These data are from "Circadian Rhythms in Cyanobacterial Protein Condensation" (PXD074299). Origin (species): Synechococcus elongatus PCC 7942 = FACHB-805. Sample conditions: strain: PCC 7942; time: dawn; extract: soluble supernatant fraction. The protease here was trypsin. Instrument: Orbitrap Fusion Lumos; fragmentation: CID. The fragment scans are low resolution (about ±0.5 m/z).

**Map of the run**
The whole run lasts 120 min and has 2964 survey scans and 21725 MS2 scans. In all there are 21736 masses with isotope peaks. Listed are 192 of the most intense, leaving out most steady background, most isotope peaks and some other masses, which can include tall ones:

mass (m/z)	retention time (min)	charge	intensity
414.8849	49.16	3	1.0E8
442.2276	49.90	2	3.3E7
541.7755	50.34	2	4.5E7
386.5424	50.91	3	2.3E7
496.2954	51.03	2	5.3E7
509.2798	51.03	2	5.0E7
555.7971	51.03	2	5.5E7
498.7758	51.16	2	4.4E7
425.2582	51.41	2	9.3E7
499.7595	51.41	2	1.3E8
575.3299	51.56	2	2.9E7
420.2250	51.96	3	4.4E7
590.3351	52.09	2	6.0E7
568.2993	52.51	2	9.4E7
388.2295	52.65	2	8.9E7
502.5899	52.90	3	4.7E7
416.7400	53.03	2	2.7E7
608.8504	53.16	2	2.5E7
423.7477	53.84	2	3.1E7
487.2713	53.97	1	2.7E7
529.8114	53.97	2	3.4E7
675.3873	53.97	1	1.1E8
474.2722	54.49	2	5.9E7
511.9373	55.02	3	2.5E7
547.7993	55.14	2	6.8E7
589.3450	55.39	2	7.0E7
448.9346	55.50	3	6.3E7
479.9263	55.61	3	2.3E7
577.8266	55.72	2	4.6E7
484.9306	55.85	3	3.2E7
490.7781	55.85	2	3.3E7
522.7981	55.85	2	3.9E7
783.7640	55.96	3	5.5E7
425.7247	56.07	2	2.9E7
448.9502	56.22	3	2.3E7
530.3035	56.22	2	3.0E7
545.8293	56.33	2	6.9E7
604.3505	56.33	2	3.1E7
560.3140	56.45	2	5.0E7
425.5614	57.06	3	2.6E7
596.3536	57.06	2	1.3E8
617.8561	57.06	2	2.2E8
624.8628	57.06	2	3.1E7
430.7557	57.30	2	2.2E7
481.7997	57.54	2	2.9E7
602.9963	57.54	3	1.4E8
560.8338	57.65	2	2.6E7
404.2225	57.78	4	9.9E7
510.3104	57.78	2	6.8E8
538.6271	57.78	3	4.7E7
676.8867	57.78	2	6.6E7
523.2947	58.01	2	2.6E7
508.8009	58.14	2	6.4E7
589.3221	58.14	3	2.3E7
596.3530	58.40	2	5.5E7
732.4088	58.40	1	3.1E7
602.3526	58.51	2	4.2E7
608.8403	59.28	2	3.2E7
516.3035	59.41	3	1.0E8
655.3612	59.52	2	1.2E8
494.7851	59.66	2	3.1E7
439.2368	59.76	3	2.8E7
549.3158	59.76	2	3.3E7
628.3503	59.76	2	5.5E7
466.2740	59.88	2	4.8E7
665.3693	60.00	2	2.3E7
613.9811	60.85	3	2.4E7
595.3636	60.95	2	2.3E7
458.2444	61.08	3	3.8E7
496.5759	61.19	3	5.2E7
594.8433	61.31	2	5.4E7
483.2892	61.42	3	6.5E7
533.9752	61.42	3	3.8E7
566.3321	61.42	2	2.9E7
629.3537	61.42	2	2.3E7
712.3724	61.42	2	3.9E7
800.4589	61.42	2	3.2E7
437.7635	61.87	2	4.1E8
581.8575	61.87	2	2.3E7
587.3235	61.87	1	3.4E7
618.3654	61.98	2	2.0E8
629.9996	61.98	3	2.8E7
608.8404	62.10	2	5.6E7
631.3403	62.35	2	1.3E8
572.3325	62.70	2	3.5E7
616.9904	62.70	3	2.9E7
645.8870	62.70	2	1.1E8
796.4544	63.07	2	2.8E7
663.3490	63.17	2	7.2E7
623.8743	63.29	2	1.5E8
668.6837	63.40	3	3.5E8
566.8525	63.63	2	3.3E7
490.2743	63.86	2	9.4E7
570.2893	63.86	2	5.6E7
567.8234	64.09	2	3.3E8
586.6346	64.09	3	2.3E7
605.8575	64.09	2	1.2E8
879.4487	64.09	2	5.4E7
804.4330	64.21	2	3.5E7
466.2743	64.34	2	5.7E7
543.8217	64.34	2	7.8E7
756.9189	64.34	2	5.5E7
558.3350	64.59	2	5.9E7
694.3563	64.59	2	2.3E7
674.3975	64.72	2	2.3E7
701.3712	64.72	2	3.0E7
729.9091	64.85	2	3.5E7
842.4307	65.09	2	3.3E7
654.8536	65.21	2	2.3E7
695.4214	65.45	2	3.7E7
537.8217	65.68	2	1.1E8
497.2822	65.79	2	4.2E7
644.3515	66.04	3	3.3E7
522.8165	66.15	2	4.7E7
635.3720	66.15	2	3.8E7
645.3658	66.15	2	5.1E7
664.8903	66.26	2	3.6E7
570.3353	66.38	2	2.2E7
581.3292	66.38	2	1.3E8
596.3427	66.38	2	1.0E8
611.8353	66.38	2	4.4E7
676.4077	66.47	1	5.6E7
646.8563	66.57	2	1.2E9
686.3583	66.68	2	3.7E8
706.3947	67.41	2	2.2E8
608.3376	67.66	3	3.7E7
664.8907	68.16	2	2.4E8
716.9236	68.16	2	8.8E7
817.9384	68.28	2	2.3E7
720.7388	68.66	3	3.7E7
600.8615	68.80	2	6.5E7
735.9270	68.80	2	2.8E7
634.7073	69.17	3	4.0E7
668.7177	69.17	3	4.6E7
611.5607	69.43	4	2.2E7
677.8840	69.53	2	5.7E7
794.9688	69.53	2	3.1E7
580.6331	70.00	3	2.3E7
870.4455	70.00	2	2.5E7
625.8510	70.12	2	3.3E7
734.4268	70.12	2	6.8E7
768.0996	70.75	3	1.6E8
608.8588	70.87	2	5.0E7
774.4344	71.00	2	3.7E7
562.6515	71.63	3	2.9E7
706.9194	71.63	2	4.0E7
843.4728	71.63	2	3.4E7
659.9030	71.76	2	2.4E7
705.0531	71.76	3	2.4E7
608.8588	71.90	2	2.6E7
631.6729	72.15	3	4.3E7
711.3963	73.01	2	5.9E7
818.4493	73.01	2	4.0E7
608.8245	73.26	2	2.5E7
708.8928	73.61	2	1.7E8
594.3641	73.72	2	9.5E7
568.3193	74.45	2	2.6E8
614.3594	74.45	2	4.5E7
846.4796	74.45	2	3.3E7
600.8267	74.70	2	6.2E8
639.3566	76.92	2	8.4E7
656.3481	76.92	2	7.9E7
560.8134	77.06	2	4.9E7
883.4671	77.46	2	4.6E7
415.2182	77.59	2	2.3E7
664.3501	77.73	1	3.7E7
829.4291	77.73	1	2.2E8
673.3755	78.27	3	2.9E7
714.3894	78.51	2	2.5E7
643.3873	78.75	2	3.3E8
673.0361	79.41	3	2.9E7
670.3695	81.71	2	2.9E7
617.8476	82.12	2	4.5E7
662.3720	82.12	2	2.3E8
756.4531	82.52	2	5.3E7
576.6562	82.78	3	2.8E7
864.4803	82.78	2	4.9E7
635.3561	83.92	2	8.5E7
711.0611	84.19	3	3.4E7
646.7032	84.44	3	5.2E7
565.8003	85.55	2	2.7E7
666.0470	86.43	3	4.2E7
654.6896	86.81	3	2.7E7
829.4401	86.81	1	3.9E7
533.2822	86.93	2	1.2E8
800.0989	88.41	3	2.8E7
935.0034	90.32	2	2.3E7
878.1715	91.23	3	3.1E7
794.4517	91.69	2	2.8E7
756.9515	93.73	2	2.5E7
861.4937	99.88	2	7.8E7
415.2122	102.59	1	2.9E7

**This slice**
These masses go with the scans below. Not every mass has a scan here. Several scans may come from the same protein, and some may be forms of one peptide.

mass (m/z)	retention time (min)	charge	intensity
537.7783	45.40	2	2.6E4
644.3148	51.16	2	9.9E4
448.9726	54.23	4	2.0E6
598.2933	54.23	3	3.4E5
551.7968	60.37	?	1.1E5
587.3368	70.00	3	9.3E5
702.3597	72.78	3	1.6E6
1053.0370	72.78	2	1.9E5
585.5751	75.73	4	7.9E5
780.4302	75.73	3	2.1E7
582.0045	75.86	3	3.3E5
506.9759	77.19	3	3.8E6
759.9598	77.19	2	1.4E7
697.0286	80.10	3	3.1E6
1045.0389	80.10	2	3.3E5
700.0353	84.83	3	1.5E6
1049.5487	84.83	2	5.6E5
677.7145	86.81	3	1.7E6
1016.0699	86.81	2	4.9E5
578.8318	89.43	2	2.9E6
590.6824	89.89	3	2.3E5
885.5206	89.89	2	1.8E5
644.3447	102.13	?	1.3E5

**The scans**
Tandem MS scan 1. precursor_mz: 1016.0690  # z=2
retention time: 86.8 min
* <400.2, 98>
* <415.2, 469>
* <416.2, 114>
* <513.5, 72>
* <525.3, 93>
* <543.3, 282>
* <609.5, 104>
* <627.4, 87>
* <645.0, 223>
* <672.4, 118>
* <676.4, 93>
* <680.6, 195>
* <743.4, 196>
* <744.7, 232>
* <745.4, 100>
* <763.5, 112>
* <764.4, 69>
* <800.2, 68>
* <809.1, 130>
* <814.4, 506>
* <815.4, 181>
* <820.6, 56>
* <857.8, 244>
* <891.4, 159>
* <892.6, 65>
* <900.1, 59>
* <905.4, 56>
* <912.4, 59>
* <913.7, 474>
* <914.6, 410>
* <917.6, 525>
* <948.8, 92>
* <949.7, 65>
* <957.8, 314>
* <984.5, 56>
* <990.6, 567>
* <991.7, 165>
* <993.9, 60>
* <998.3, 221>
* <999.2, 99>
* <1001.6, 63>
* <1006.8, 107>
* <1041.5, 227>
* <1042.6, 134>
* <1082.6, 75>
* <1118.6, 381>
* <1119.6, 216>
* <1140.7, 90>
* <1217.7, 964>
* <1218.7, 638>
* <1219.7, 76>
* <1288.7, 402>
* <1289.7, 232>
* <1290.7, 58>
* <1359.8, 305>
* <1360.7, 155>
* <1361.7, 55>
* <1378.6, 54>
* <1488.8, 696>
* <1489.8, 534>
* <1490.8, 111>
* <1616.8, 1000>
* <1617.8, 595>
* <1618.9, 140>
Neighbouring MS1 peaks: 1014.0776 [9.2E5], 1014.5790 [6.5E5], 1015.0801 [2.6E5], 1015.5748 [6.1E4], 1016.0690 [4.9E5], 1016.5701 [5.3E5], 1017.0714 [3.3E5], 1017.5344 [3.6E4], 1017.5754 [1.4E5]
Peaks accounted for: 415.2 (y4), 543.3 (y5 +Q), 672.4 (y6 +E), 743.4 (y7 +A), 814.4 (y8 +A), 984.5 (y10 +AV), 1041.5 (y11 +G), 1140.7 (y12 +V), 400.2 (b2 +[+229.1629]-GL), 513.5 (b3 +L), 676.4 (b4 +Y), 763.5 (b5 +S), 820.6 (b6 +G), 891.4 (b7 +A), 990.6 (b8 +V), 1118.6 (b10 +GA), 1217.7 (b11 +V), 1288.7 (b12 +A), 1359.8 (b13 +A), 1488.8 (b14 +E), 1616.8 (b15 +Q), 525.3 (y5-H2O), 745.4 (b5-H2O), 416.2 (y4 M+1), 764.4 (b5 M+1), 815.4 (y8 M+1), 892.6 (b7 M+1), 991.7 (b8 M+1), 1042.6 (y11 M+1), 1119.6 (b10 M+1), 1218.7 (b11 M+1), 1289.7 (b12 M+1), 1360.7 (b13 M+1), 1489.8 (b14 M+1), 1617.8 (b15 M+1)
Possible peptides:
1. [+229.1629]-GLLYSGAVGAVAAEQPISV, 99%
Protein: Pyruvate kinase (Synpcc7942_0098, Q31S39)

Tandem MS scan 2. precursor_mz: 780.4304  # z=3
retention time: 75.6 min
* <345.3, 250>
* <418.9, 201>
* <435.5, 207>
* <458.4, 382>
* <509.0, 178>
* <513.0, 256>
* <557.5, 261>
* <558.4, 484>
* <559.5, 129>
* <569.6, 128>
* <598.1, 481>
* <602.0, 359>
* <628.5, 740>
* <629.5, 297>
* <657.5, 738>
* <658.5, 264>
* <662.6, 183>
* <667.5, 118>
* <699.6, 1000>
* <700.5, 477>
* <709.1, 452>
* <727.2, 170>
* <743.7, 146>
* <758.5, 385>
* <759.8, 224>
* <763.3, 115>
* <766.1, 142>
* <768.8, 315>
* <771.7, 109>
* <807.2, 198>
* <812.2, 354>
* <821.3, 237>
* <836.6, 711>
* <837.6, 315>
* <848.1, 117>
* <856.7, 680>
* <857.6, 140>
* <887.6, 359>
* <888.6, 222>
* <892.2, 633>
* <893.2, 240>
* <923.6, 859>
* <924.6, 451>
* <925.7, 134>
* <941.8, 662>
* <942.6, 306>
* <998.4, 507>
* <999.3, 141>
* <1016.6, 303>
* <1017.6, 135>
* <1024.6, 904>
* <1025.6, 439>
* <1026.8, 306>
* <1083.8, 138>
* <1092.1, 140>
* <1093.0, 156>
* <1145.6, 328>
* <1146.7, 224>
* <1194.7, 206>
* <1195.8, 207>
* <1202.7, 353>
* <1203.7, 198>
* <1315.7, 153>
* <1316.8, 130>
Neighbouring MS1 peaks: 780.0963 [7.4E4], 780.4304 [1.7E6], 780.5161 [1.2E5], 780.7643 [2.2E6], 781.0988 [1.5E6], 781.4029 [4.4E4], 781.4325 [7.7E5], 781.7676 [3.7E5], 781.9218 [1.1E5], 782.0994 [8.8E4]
Peaks accounted for: 345.3 (y3 +GLR), 458.4 (y4 +I), 557.5 (y5 +V), 628.5 (y6 +A), 699.6 (y7 +A), 836.6 (y8 +H), 418.9 (y8²⁺), 923.6 (y9 +S), 1024.6 (y10 +T), 513.0 (y10²⁺), 569.6 (y11²⁺ +L), 1194.7 (y12 +G), 598.1 (y12²⁺), 662.6 (y13²⁺ +E), 727.2 (y14²⁺ +E), 558.4 (b4), 657.5 (b5 +V), 758.5 (b6 +T), 887.6 (b7 +E), 1016.6 (b8 +E), 509.0 (b8²⁺), 1145.6 (b9 +E), 1202.7 (b10 +G), 602.0 (b10²⁺), 1315.7 (b11 +L), 709.1 (b12²⁺ +T), 821.3 (b14²⁺ +SH), 856.7 (b15²⁺ +A), 892.2 (b16²⁺ +A), 941.8 (b17²⁺ +V), 998.4 (b18²⁺ +I), 743.7 (b13-H2O²⁺), 559.5 (b4 M+1), 629.5 (y6 M+1), 700.5 (y7 M+1), 837.6 (y8 M+1), 888.6 (b7 M+1), 924.6 (y9 M+1), 1017.6 (b8 M+1), 1025.6 (y10 M+1), 1146.7 (b9 M+1), 1203.7 (b10 M+1), 1316.8 (b11 M+1)
Possible peptides:
1. [+229.1629]-ASGIVTEEEGLTSHAAVIGLR, 99%
Protein: Pyruvate kinase (Synpcc7942_0098, Q31S39)

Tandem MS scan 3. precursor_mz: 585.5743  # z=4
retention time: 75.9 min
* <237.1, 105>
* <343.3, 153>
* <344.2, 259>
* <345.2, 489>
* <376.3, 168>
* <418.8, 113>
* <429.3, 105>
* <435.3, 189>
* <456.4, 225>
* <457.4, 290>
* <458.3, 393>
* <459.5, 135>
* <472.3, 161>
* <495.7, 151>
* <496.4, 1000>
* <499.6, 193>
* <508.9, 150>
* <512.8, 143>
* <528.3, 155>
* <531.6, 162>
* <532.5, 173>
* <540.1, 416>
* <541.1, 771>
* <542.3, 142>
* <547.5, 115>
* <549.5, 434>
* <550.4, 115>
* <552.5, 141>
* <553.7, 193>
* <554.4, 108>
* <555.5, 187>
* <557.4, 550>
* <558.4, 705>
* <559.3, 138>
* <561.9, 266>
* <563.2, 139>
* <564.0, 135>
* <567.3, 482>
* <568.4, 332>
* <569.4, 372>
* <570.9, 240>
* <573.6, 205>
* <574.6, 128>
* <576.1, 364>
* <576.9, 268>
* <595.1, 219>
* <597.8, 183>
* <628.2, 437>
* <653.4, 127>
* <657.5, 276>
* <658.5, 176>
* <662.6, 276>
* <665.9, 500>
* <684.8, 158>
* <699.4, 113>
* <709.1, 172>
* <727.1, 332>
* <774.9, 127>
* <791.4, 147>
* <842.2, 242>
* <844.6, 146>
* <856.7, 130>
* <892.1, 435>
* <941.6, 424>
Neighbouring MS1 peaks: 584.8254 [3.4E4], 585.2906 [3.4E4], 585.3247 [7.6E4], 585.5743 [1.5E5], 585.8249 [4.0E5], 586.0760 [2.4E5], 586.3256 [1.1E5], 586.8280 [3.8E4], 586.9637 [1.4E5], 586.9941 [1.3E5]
The same neutral mass as scan 2, in a different charge state and at about the same time. The peaks in common include scan 2's y5, y7, y8²⁺, y10²⁺, y11²⁺, y12²⁺, y13²⁺ and y14²⁺.
Peaks accounted for: 345.2 (y3 +GLR), 458.3 (y4 +I), 557.4 (y5 +V), 699.4 (y7 +AA), 418.8 (y8²⁺ +H), 512.8 (y10²⁺ +TS), 569.4 (y11²⁺ +L), 597.8 (y12²⁺ +G), 662.6 (y13²⁺ +E), 727.1 (y14²⁺ +E), 791.4 (y15²⁺ +E), 842.2 (y16²⁺ +T), 558.4 (b4), 657.5 (b5 +V), 709.1 (b12²⁺), 856.7 (b15²⁺ +SHA), 892.1 (b16²⁺ +A), 941.6 (b17²⁺ +V), 459.5 (y4 M+1), 559.3 (b4 M+1)
Possible peptides:
1. [+229.1629]-ASGIVTEEEGLTSHAAVIGLR, 99%
Protein: Pyruvate kinase (Synpcc7942_0098, Q31S39)

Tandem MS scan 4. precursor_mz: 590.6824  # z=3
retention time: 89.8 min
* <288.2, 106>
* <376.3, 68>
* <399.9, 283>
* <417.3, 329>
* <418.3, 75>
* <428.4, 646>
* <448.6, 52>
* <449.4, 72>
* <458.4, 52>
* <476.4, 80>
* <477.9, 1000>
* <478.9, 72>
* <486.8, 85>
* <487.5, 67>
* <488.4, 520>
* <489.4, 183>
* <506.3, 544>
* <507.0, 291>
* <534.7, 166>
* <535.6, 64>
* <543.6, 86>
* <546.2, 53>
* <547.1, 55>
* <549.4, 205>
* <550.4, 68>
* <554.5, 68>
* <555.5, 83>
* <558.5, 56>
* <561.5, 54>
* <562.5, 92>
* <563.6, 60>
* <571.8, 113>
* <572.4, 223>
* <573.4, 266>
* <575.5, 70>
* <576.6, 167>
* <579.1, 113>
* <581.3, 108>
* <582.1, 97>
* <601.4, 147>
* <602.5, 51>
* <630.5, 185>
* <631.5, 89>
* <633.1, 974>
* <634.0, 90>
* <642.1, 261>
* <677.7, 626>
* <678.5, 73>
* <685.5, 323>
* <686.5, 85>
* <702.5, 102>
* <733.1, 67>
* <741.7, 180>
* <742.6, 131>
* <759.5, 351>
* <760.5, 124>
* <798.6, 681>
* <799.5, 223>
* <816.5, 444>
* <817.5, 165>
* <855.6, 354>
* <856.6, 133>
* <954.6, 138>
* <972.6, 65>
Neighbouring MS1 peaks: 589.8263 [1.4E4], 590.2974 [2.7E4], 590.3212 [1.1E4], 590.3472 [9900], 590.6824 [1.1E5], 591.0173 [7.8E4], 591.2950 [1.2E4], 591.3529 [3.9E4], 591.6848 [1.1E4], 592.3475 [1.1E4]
Peaks accounted for: 288.2 (y2 +LR), 417.3 (y3 +E), 488.4 (y4 +A), 601.4 (y5 +L), 702.5 (y6 +T), 759.5 (y7 +G), 816.5 (y8 +G), 972.6 (y10 +GV), 486.8 (y10²⁺), 543.6 (y11²⁺ +L), 685.5 (b5), 855.6 (b7 +LG), 954.6 (b8 +V), 477.9 (b8²⁺), 506.3 (b9²⁺ +G), 642.1 (b12²⁺ +GTL), 677.7 (b13²⁺ +A), 449.4 (y9-H2O²⁺), 576.6 (b11-H2O²⁺), 633.1 (b12-H2O²⁺), 733.1 (b14-H2O²⁺), 399.9 (y8-H2O²⁺ or b6²⁺), 798.6 (b6 or b15²⁺), 418.3 (y3 M+1), 489.4 (y4 M+1), 602.5 (y5 M+1), 686.5 (b5 M+1), 760.5 (y7 M+1), 817.5 (y8 M+1), 856.6 (b7 M+1)
Possible peptides:
1. [+229.1629]-DLGAVLGVGGTLAELR, 99%
Protein: tRNA pseudouridine synthase B (truB, Q8KIY0)

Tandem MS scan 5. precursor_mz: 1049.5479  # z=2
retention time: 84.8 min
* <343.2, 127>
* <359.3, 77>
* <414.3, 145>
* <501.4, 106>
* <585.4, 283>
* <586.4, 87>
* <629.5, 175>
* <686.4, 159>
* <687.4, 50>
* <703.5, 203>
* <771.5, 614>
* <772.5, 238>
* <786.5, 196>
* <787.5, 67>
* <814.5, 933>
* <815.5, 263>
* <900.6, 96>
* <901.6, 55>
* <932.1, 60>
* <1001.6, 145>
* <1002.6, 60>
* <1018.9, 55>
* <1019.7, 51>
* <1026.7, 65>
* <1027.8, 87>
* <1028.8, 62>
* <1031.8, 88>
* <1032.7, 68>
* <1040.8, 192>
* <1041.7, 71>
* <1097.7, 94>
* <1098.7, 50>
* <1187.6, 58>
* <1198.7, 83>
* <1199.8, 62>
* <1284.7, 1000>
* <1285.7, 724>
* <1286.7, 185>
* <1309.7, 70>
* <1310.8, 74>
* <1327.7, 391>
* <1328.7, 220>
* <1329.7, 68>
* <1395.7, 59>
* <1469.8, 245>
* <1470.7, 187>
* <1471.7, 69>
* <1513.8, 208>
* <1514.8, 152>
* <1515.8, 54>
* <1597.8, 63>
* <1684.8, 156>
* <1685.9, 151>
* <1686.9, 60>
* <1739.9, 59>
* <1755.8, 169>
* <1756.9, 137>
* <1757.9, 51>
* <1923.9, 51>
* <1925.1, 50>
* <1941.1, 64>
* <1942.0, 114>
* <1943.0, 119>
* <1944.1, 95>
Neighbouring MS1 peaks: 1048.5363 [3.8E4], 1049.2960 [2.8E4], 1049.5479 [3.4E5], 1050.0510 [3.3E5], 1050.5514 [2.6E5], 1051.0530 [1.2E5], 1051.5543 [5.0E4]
Peaks accounted for: 359.3 (y3 +ALR), 585.4 (y5 +PE), 771.5 (y6 +W), 900.6 (y7 +E), 1001.6 (y8 +T), 1187.6 (y9 +W), 1284.7 (y10 +P), 1469.8 (y12 +GQ), 1597.8 (y13 +Q), 1684.8 (y14 +S), 1755.8 (y15 +A), 343.2 (b1 +[+229.1629]-L), 414.3 (b2 +A), 501.4 (b3 +S), 629.5 (b4 +Q), 686.4 (b5 +G), 814.5 (b6 +Q), 1097.7 (b8 +PW), 1198.7 (b9 +T), 1327.7 (b10 +E), 1513.8 (b11 +W), 1739.9 (b13 +PE), 1923.9 (b15 +AL), 1395.7 (y11-NH3), 1309.7 (b10-H2O), 1310.8 (b10-NH3), 786.5 (a6), 1040.8 (precursor-H2O²⁺), 586.4 (y5 M+1), 687.4 (b5 M+1), 772.5 (y6 M+1), 815.5 (b6 M+1), 901.6 (y7 M+1), 1002.6 (y8 M+1), 1098.7 (b8 M+1), 1199.8 (b9 M+1), 1285.7 (y10 M+1), 1328.7 (b10 M+1), 1470.7 (y12 M+1), 1514.8 (b11 M+1), 1685.9 (y14 M+1), 1756.9 (y15 M+1), 1925.1 (b15 M+1)
Possible peptides:
1. [+229.1629]-LASQGQPWTEWPEALR, 99%
Protein: 4-alpha-glucanotransferase (Synpcc7942_1019, Q31PH0)

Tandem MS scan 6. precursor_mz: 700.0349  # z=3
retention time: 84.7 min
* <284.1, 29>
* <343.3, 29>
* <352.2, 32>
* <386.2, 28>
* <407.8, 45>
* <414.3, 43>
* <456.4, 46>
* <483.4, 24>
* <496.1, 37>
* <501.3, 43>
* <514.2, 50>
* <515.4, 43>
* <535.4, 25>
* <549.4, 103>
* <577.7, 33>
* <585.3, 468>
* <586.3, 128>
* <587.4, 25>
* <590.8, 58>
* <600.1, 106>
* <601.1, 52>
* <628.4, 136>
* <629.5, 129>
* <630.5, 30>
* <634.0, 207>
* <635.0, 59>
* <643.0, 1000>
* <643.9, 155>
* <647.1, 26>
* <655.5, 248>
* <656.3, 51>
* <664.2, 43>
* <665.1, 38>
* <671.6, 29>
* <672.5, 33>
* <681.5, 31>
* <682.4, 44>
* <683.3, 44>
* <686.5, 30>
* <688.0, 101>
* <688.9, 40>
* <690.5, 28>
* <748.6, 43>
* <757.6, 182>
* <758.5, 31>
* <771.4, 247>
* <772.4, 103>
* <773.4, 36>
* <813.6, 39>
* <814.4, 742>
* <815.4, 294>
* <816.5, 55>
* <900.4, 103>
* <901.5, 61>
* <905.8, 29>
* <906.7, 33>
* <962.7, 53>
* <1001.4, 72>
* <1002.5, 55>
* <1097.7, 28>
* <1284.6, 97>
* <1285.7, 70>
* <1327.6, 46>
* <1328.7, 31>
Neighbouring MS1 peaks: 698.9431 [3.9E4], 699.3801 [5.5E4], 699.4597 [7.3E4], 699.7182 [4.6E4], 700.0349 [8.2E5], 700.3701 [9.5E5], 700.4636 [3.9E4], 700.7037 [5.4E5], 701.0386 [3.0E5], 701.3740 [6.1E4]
The same neutral mass as scan 5, at another charge and at about the same time. Shared peaks include that scan's b5, b6, b8, y5, y6, y7, y8 and y10.
Peaks accounted for: 585.3 (y5), 771.4 (y6 +W), 900.4 (y7 +E), 1001.4 (y8 +T), 1284.6 (y10 +PW), 643.0 (y10²⁺), 343.3 (b1 +[+229.1629]-L), 414.3 (b2 +A), 686.5 (b5 +SQG), 814.4 (b6 +Q), 1097.7 (b8 +PW), 549.4 (b8²⁺), 600.1 (b9²⁺ +T), 757.6 (b11²⁺ +EW), 634.0 (y10-H2O²⁺), 483.4 (b3-H2O), 590.8 (b9-H2O²⁺), 655.5 (b10-H2O²⁺), 586.3 (y5 M+1), 772.4 (y6 M+1), 815.4 (b6 M+1), 901.5 (y7 M+1), 1002.5 (y8 M+1), 1285.7 (y10 M+1)
Possible peptides:
1. [+229.1629]-LASQGQPWTEWPEALR, 99%
Protein: 4-alpha-glucanotransferase (Synpcc7942_1019, Q31PH0)

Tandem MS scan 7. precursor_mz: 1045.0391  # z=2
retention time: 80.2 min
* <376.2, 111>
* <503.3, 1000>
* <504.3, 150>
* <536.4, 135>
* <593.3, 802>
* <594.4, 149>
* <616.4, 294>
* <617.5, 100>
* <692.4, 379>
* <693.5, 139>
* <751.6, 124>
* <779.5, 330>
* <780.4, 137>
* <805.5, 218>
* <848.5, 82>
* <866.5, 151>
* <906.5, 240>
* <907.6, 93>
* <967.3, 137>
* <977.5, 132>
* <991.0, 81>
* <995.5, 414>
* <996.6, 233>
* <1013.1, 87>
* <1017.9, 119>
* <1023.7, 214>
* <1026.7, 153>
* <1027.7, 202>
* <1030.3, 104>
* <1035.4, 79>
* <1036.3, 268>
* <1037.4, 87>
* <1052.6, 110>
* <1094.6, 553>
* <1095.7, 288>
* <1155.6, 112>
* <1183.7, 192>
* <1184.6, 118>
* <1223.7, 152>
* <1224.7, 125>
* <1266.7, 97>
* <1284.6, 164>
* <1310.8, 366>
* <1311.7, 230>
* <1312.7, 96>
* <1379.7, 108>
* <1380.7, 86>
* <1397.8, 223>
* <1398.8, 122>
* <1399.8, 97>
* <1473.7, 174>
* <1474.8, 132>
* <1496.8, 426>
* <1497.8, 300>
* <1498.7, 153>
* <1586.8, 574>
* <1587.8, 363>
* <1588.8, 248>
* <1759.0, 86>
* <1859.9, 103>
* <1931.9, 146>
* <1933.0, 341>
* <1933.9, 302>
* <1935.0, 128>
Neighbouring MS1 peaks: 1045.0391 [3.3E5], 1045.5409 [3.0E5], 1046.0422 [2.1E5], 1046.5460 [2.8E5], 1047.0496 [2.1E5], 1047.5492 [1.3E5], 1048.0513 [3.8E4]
Peaks accounted for: 376.2 (y1 +K[+229.1629]), 536.4 (y2 +C[+57.0215]), 593.3 (y3 +G), 692.4 (y4 +V), 805.5 (y5 +L), 906.5 (y6 +T), 1094.6 (y8 +GM), 1223.7 (y9 +E), 1310.8 (y10 +S), 1473.7 (y11 +Y), 1586.8 (y12 +L), 1759.0 (y14 +GD), 503.3 (b3 +[+229.1629]-TGD), 616.4 (b4 +L), 779.5 (b5 +Y), 866.5 (b6 +S), 995.5 (b7 +E), 1052.6 (b8 +G), 1183.7 (b9 +M), 1284.6 (b10 +T), 1397.8 (b11 +L), 1496.8 (b12 +V), 848.5 (b6-H2O), 977.5 (b7-H2O), 1035.4 (b8-NH3), 1379.7 (b11-H2O), 751.6 (a5), 1155.6 (a9), 1036.3 (precursor-H2O²⁺), 504.3 (b3 M+1), 594.4 (y3 M+1), 617.5 (b4 M+1), 693.5 (y4 M+1), 780.4 (b5 M+1), 907.6 (y6 M+1), 996.6 (b7 M+1), 1095.7 (y8 M+1), 1184.6 (b9 M+1), 1224.7 (y9 M+1), 1311.7 (y10 M+1), 1380.7 (b11-H2O M+1), 1398.8 (b11 M+1), 1474.8 (y11 M+1), 1497.8 (b12 M+1), 1587.8 (y12 M+1)
Possible peptides:
1. [+229.1629]-TGDLYSEGMTLVGC[+57.0215]K[+229.1629], 99%
Protein: 3-isopropylmalate dehydrogenase (leuB, Q31N34)

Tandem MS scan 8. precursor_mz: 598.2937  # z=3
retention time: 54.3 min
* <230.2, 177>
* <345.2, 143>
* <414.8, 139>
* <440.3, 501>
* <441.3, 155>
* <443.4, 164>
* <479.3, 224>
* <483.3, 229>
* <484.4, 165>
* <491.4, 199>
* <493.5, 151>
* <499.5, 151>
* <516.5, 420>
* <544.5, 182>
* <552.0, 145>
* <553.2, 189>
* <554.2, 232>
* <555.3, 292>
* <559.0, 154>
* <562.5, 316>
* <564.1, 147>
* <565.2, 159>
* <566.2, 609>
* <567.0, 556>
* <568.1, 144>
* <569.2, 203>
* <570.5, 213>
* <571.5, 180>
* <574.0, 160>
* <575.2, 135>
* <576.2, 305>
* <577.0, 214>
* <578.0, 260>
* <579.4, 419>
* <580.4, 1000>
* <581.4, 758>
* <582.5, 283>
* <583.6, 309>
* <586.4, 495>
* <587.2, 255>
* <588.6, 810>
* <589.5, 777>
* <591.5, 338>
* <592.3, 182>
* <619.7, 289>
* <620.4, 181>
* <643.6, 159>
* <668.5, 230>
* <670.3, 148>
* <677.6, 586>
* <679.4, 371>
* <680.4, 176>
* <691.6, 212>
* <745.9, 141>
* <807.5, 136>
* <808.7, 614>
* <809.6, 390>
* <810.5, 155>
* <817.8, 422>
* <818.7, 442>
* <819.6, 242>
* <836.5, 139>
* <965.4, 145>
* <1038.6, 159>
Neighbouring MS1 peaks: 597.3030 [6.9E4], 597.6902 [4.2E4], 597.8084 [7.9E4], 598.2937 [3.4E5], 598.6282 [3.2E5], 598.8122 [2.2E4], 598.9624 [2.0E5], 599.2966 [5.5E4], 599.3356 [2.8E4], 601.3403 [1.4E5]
Peaks accounted for: 440.3 (y3 +HQR), 555.3 (y4 +D), 670.3 (y5 +D), 807.5 (y6 +H), 965.4 (y8 +GT), 483.3 (y8²⁺), 552.0 (y9²⁺ +H), 691.6 (b4), 414.8 (b5²⁺ +H), 443.4 (b6²⁺ +G), 562.5 (b8²⁺ +TH), 619.7 (b9²⁺ +D), 677.6 (b10²⁺ +D), 745.9 (b11²⁺ +H), 576.2 (a3), 586.4 (b3-H2O or y10-H2O²⁺), 441.3 (y3 M+1)
Possible peptides:
1. [+229.1629]-LNFSHGTHDDHQR, 99%
Protein: Pyruvate kinase (Synpcc7942_0098, Q31S39)

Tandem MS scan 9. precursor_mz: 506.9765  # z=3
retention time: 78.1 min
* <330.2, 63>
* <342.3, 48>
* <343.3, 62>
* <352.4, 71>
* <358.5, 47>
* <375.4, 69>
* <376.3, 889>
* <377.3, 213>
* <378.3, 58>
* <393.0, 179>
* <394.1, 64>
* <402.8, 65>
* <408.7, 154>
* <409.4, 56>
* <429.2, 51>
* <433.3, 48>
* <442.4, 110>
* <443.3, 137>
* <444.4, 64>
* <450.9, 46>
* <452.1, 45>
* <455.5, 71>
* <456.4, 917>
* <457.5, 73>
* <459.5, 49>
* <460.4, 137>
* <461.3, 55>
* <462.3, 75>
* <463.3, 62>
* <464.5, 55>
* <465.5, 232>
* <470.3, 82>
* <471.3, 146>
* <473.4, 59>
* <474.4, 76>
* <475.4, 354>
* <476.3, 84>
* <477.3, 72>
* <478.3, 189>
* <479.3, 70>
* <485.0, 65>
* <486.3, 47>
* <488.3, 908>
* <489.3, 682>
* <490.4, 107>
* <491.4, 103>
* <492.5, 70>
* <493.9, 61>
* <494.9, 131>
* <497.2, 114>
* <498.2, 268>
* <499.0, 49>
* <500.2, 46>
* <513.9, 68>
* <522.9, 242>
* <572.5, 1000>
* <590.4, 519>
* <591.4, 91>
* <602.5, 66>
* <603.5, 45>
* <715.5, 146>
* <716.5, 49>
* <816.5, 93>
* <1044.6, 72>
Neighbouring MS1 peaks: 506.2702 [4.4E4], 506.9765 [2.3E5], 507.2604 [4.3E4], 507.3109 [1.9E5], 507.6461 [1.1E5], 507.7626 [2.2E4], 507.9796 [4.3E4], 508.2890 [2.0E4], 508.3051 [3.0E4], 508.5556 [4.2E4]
Peaks accounted for: 376.3 (y1 +K[+229.1629]), 475.4 (y2 +V), 590.4 (y3 +D), 402.8 (y5²⁺ +TL), 459.5 (y6²⁺ +L), 602.5 (b4), 715.5 (b5 +L), 816.5 (b6 +T), 408.7 (b6²⁺), 465.5 (b7²⁺ +L), 1044.6 (b8 +D), 522.9 (b8²⁺), 572.5 (b9²⁺ +V), 471.3 (b3-H2O), 456.4 (b7-H2O²⁺), 377.3 (y1 M+1), 476.3 (y2 M+1), 591.4 (y3 M+1), 716.5 (b5 M+1)
Possible peptides:
1. [+229.1629]-DGSILTLDVK[+229.1629], 99%
Protein: Pyruvate kinase (Synpcc7942_0098, Q31S39)

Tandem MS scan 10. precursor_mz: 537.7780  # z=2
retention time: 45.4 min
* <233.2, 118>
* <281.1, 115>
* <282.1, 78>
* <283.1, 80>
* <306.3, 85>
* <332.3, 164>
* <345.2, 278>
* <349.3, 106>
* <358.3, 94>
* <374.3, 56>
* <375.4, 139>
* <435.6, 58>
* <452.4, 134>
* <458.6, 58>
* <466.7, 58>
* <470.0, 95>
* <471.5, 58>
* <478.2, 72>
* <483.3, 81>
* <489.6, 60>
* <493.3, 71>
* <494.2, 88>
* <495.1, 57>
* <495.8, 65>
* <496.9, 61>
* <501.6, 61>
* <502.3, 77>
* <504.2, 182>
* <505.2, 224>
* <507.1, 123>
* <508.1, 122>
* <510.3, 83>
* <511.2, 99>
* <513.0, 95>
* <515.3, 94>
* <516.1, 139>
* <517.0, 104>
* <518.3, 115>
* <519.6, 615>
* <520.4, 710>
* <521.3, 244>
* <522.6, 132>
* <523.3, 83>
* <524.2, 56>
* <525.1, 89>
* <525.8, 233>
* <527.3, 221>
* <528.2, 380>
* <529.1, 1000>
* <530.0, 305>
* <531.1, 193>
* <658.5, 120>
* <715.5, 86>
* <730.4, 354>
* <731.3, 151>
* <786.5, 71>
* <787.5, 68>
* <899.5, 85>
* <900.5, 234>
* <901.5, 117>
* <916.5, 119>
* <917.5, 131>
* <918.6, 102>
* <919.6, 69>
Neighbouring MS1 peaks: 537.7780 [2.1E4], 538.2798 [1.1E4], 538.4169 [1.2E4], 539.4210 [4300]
Peaks accounted for: 730.4 (y7), 345.2 (b1 +[+229.1629]-D), 658.5 (b4 +GQQ), 715.5 (b5 +G), 786.5 (b6 +A), 900.5 (b7 +N), 374.3 (a2), 502.3 (a3), 529.1 (precursor-H2O²⁺), 731.3 (y7 M+1), 901.5 (b7 M+1)
Possible peptides:
1. [+229.1629]-DGQQGANR, 98%
Protein: Phosphodiester glycosidase domain-containing protein (Synpcc7942_0889, Q31PV0)

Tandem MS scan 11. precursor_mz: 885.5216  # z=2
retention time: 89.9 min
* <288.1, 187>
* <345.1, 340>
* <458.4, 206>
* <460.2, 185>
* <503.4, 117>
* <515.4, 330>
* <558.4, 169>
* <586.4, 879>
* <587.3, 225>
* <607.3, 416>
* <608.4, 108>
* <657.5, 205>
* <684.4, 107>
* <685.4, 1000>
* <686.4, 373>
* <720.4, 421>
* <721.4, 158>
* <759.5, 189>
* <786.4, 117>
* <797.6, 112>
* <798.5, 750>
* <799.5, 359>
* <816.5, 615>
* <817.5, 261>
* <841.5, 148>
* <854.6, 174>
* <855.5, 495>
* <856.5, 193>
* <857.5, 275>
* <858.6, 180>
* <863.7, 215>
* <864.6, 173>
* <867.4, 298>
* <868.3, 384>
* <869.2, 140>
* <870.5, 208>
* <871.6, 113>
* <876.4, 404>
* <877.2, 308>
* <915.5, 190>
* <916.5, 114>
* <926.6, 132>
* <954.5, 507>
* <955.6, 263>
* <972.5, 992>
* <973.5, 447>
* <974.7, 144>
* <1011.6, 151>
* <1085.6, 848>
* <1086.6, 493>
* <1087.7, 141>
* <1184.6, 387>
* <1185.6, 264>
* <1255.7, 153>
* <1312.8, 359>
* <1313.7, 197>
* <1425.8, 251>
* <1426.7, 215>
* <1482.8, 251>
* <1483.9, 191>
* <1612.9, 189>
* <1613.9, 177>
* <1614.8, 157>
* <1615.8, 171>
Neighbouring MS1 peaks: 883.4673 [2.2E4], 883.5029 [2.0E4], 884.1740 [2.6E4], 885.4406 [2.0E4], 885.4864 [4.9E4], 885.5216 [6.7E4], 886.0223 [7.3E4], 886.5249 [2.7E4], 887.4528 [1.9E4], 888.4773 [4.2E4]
The same neutral mass as scan 4, at another charge and at about the same time. Shared peaks include scan 4's b5, b7, b8, y2, y7, y8 and y10.
Peaks accounted for: 288.1 (y2 +LR), 759.5 (y7), 816.5 (y8 +G), 915.5 (y9 +V), 972.5 (y10 +G), 1085.6 (y11 +L), 1184.6 (y12 +V), 1255.7 (y13 +A), 1312.8 (y14 +G), 1425.8 (y15 +L), 345.1 (b1 +[+229.1629]-D), 515.4 (b3 +LG), 586.4 (b4 +A), 685.4 (b5 +V), 798.5 (b6 +L), 855.5 (b7 +G), 954.5 (b8 +V), 1011.6 (b9 +G), 1482.8 (b14), 684.4 (y6-H2O), 558.4 (a4), 458.4 (b2 or y9²⁺), 876.4 (precursor-H2O²⁺), 587.3 (b4 M+1), 686.4 (b5 M+1), 799.5 (b6 M+1), 817.5 (y8 M+1), 856.5 (b7 M+1), 916.5 (y9 M+1), 955.6 (b8 M+1), 973.5 (y10 M+1), 1086.6 (y11 M+1), 1185.6 (y12 M+1), 1313.7 (y14 M+1), 1426.7 (y15 M+1), 1483.9 (b14 M+1)
Possible peptides:
1. [+229.1629]-DLGAVLGVGGTLAELR, 99%
Protein: tRNA pseudouridine synthase B (truB, Q8KIY0)

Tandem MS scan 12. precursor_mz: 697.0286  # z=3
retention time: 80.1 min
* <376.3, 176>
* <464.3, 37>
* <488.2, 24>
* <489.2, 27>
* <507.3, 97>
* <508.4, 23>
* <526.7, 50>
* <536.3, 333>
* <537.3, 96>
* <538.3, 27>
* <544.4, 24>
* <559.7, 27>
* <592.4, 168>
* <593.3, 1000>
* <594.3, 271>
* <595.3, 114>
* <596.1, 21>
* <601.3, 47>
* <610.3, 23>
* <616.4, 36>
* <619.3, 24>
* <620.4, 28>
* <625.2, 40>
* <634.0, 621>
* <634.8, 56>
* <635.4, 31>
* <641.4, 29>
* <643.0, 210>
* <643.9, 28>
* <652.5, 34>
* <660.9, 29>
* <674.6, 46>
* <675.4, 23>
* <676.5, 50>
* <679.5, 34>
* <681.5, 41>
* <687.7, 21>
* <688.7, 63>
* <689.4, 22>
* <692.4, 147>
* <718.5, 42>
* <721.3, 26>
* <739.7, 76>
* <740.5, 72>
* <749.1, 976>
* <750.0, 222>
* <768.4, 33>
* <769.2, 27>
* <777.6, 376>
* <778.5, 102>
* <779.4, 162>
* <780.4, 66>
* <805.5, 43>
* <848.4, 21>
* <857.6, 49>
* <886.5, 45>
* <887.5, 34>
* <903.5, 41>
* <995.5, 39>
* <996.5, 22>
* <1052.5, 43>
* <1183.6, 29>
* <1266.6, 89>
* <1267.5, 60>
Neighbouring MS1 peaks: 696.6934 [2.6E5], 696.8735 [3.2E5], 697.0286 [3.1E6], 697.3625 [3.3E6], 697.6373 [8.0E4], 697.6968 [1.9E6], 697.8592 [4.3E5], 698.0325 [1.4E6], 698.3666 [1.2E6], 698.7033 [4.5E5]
Same neutral mass as scan 7, at another charge and at about the same time. Shared peaks include scan 7's b7, b8, b9, y1, y2, y3, y4 and y5.
Peaks accounted for: 376.3 (y1 +K[+229.1629]), 536.3 (y2 +C[+57.0215]), 593.3 (y3 +G), 692.4 (y4 +V), 805.5 (y5 +L), 616.4 (b4), 779.4 (b5 +Y), 995.5 (b7 +SE), 1052.5 (b8 +G), 526.7 (b8²⁺), 1183.6 (b9 +M), 592.4 (b9²⁺), 643.0 (b10²⁺ +T), 749.1 (b12²⁺ +LV), 777.6 (b13²⁺ +G), 1266.6 (b10-H2O), 634.0 (b10-H2O²⁺), 537.3 (y2 M+1), 594.3 (y3 M+1), 780.4 (b5 M+1), 996.5 (b7 M+1), 1267.5 (b10-H2O M+1)
Possible peptides:
1. [+229.1629]-TGDLYSEGMTLVGC[+57.0215]K[+229.1629], 99%
Protein: 3-isopropylmalate dehydrogenase (leuB, Q31N34)

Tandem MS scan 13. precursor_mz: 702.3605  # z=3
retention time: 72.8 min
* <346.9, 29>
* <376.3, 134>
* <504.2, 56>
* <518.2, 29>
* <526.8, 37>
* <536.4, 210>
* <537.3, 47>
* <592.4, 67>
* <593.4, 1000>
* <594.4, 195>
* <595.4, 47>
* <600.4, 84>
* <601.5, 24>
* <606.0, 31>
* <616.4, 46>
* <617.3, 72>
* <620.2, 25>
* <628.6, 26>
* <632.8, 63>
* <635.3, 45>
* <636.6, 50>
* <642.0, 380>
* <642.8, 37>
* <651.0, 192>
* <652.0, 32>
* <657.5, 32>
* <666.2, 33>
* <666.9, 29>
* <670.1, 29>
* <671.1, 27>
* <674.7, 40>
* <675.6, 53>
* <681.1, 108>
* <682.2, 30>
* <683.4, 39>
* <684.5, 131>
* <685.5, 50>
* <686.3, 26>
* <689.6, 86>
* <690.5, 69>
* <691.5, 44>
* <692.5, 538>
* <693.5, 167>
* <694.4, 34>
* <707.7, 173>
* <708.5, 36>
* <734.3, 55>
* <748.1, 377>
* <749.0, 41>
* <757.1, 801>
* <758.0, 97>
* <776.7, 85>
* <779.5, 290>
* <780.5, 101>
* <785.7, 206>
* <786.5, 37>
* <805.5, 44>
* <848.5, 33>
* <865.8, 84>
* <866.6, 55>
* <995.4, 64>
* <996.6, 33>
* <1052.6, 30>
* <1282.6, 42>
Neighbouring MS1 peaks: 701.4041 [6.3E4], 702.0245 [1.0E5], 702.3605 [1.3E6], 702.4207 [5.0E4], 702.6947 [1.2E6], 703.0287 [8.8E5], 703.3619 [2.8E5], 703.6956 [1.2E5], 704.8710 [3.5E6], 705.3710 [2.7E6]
Compared with scan 12, the neutral mass is about 16.00 Da heavier. Shared peaks include scan 12's b4, b5, b8, y1, y2, y3, y4 and y5. Moved by the same mass, divided by the ion's charge: that scan's b9²⁺ to 600.4, b10²⁺ to 651.0, b12²⁺ to 757.1, b13²⁺ to 785.7.
Peaks accounted for: 376.3 (y1 +K[+229.1629]), 536.4 (y2 +C[+57.0215]), 593.4 (y3 +G), 692.5 (y4 +V), 805.5 (y5 +L), 616.4 (b4), 779.5 (b5 +Y), 1052.6 (b8 +SEG), 600.4 (b9²⁺ +M[+15.9949]), 651.0 (b10²⁺ +T), 707.7 (b11²⁺ +L), 757.1 (b12²⁺ +V), 785.7 (b13²⁺ +G), 865.8 (b14²⁺ +C[+57.0215]), 848.5 (b6-H2O), 642.0 (b10-H2O²⁺), 748.1 (b12-H2O²⁺), 776.7 (b13-H2O²⁺), 537.3 (y2 M+1), 594.4 (y3 M+1), 693.5 (y4 M+1), 780.5 (b5 M+1)
Possible peptides:
1. [+229.1629]-TGDLYSEGM[+15.9949]TLVGC[+57.0215]K[+229.1629], 99%
Protein: 3-isopropylmalate dehydrogenase (leuB, Q31N34)

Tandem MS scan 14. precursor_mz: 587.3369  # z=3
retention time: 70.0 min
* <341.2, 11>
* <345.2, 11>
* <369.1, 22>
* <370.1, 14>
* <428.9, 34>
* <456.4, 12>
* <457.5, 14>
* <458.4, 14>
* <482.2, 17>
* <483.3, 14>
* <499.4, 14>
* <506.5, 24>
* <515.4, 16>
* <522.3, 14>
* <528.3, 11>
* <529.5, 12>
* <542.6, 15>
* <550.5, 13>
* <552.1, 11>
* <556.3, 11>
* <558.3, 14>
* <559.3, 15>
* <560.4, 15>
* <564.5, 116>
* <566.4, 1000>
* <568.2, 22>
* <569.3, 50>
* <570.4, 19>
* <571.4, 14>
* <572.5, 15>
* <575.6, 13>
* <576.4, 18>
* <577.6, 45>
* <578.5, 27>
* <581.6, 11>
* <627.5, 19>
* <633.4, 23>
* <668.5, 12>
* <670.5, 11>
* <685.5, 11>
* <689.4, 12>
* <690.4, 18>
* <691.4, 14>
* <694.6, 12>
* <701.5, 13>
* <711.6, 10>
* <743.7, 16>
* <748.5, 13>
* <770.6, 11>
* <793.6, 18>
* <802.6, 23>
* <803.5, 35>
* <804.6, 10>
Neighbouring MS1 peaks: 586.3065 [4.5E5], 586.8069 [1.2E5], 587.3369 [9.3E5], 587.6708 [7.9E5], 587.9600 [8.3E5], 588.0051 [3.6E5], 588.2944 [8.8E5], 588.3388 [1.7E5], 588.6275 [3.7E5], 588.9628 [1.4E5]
Peaks accounted for: 633.4 (y5), 428.9 (b5²⁺), 564.5 (b8²⁺ +GVD)
Possible peptides:
1. [+229.1629]-REVIEGVDLM[+15.9949]VVR, 90%
Protein: 3-isopropylmalate dehydrogenase (leuB, Q31N34)

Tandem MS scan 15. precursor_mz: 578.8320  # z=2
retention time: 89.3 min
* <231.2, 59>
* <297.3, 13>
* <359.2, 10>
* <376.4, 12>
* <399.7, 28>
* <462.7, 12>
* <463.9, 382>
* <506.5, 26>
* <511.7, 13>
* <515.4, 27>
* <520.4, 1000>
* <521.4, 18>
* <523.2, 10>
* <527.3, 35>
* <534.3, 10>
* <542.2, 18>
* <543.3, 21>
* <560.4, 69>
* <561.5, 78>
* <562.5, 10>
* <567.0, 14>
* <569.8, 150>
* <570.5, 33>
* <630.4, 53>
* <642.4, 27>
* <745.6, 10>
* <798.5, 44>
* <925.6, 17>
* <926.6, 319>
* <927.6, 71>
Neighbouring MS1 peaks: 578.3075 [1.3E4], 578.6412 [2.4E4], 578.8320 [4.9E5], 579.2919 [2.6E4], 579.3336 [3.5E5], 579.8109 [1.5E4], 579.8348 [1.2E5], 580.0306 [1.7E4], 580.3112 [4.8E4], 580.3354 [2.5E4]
Peaks accounted for: 231.2 (y2 +LV), 359.2 (y3 +Q), 527.3 (y5 +PA), 642.4 (y6 +D), 515.4 (b2 +[+229.1629]-WV), 630.4 (b3 +D), 798.5 (b5 +PA), 926.6 (b6 +Q), 569.8 (precursor-H2O²⁺), 927.6 (b6 M+1)
Possible peptides:
1. [+229.1629]-WVDPAQLV, 98%
Protein: Fumarate hydratase class II (fumC, Q31PI2)

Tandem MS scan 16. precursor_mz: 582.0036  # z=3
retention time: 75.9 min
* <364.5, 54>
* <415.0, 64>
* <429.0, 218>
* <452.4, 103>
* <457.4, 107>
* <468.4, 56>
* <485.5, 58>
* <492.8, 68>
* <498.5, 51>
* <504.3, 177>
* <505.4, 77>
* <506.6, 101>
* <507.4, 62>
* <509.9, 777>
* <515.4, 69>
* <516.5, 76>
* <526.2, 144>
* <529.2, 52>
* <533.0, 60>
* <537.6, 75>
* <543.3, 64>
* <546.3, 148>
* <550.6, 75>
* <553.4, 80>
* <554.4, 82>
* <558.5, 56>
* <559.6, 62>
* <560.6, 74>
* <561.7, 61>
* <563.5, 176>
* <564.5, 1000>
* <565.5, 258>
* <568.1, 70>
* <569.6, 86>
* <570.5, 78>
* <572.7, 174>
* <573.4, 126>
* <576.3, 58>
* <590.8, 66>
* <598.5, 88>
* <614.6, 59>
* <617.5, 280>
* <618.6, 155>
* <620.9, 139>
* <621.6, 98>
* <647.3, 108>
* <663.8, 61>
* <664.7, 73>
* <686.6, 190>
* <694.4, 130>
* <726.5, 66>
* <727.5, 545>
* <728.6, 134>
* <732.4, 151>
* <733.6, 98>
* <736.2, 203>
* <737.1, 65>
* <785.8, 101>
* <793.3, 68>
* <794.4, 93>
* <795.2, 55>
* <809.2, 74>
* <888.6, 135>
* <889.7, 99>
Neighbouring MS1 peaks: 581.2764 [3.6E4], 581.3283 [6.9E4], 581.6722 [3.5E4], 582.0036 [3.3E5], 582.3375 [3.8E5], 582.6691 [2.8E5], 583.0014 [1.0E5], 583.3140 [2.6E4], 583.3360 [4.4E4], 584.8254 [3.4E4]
Compared with scan 14, this peptide measures about 16.00 Da lighter. Recurring here: scan 14's b5²⁺ and b8²⁺. Shifted by that mass: scan 14's y5 to 617.5.
Peaks accounted for: 504.3 (y4), 617.5 (y5 +L), 732.4 (y6 +D), 888.6 (y8 +GV), 515.4 (b2 +[+229.1629]-RE), 727.5 (b4 +VI), 429.0 (b5²⁺ +E), 457.4 (b6²⁺ +G), 564.5 (b8²⁺ +VD), 620.9 (b9²⁺ +L), 686.6 (b10²⁺ +M), 736.2 (b11²⁺ +V), 785.8 (b12²⁺ +V), 505.4 (y4 M+1), 728.6 (b4 M+1), 889.7 (y8 M+1)
Possible peptides:
1. [+229.1629]-REVIEGVDLMVVR, 99%
Protein: 3-isopropylmalate dehydrogenase (leuB, Q31N34)

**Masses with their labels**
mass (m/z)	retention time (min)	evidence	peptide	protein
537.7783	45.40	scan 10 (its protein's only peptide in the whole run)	[+229.1629]-DGQQGANR	Phosphodiester glycosidase domain-containing protein (Q31PV0) (rests on one peptide)
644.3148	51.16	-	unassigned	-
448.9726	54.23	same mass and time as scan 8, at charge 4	[+229.1629]-LNFSHGTHDDHQR	Pyruvate kinase (Q31S39)
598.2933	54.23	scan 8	[+229.1629]-LNFSHGTHDDHQR	Pyruvate kinase (Q31S39)
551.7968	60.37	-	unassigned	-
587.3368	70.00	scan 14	[+229.1629]-REVIEGVDLM[+15.9949]VVR	leuB
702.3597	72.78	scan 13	[+229.1629]-TGDLYSEGM[+15.9949]TLVGC[+57.0215]K[+229.1629]	leuB
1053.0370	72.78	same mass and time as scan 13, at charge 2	[+229.1629]-TGDLYSEGM[+15.9949]TLVGC[+57.0215]K[+229.1629]	leuB
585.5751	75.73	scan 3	[+229.1629]-ASGIVTEEEGLTSHAAVIGLR	Pyruvate kinase (Q31S39)
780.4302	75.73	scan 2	[+229.1629]-ASGIVTEEEGLTSHAAVIGLR	Pyruvate kinase (Q31S39)
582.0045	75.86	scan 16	[+229.1629]-REVIEGVDLMVVR	leuB
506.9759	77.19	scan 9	[+229.1629]-DGSILTLDVK[+229.1629]	Pyruvate kinase (Q31S39)
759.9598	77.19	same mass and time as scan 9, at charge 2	[+229.1629]-DGSILTLDVK[+229.1629]	Pyruvate kinase (Q31S39)
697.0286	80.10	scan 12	[+229.1629]-TGDLYSEGMTLVGC[+57.0215]K[+229.1629]	leuB
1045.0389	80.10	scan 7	[+229.1629]-TGDLYSEGMTLVGC[+57.0215]K[+229.1629]	leuB
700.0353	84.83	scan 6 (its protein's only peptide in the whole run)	[+229.1629]-LASQGQPWTEWPEALR	4-alpha-glucanotransferase (Q31PH0) (rests on one peptide)
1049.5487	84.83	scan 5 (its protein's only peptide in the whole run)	[+229.1629]-LASQGQPWTEWPEALR	4-alpha-glucanotransferase (Q31PH0) (rests on one peptide)
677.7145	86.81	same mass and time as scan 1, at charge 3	[+229.1629]-GLLYSGAVGAVAAEQPISV	Pyruvate kinase (Q31S39)
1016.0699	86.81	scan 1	[+229.1629]-GLLYSGAVGAVAAEQPISV	Pyruvate kinase (Q31S39)
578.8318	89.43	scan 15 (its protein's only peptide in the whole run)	[+229.1629]-WVDPAQLV	fumC (rests on one peptide)
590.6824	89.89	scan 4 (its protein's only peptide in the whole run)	[+229.1629]-DLGAVLGVGGTLAELR	truB (rests on one peptide)
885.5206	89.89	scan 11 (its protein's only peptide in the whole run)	[+229.1629]-DLGAVLGVGGTLAELR	truB (rests on one peptide)
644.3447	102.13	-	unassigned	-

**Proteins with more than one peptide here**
- Scans 1, 2, 3, 8 and 9: 4 peptides of Pyruvate kinase (Synpcc7942_0098, Q31S39). These scans cover residues 39-51, 527-547, 565-574 and 576-594 of its 594 residues.
- Scans 7, 12, 13, 14 and 16: 2 peptides of 3-isopropylmalate dehydrogenase (leuB, Q31N34). These scans cover residues 124-136 and 335-349 of its 365 residues.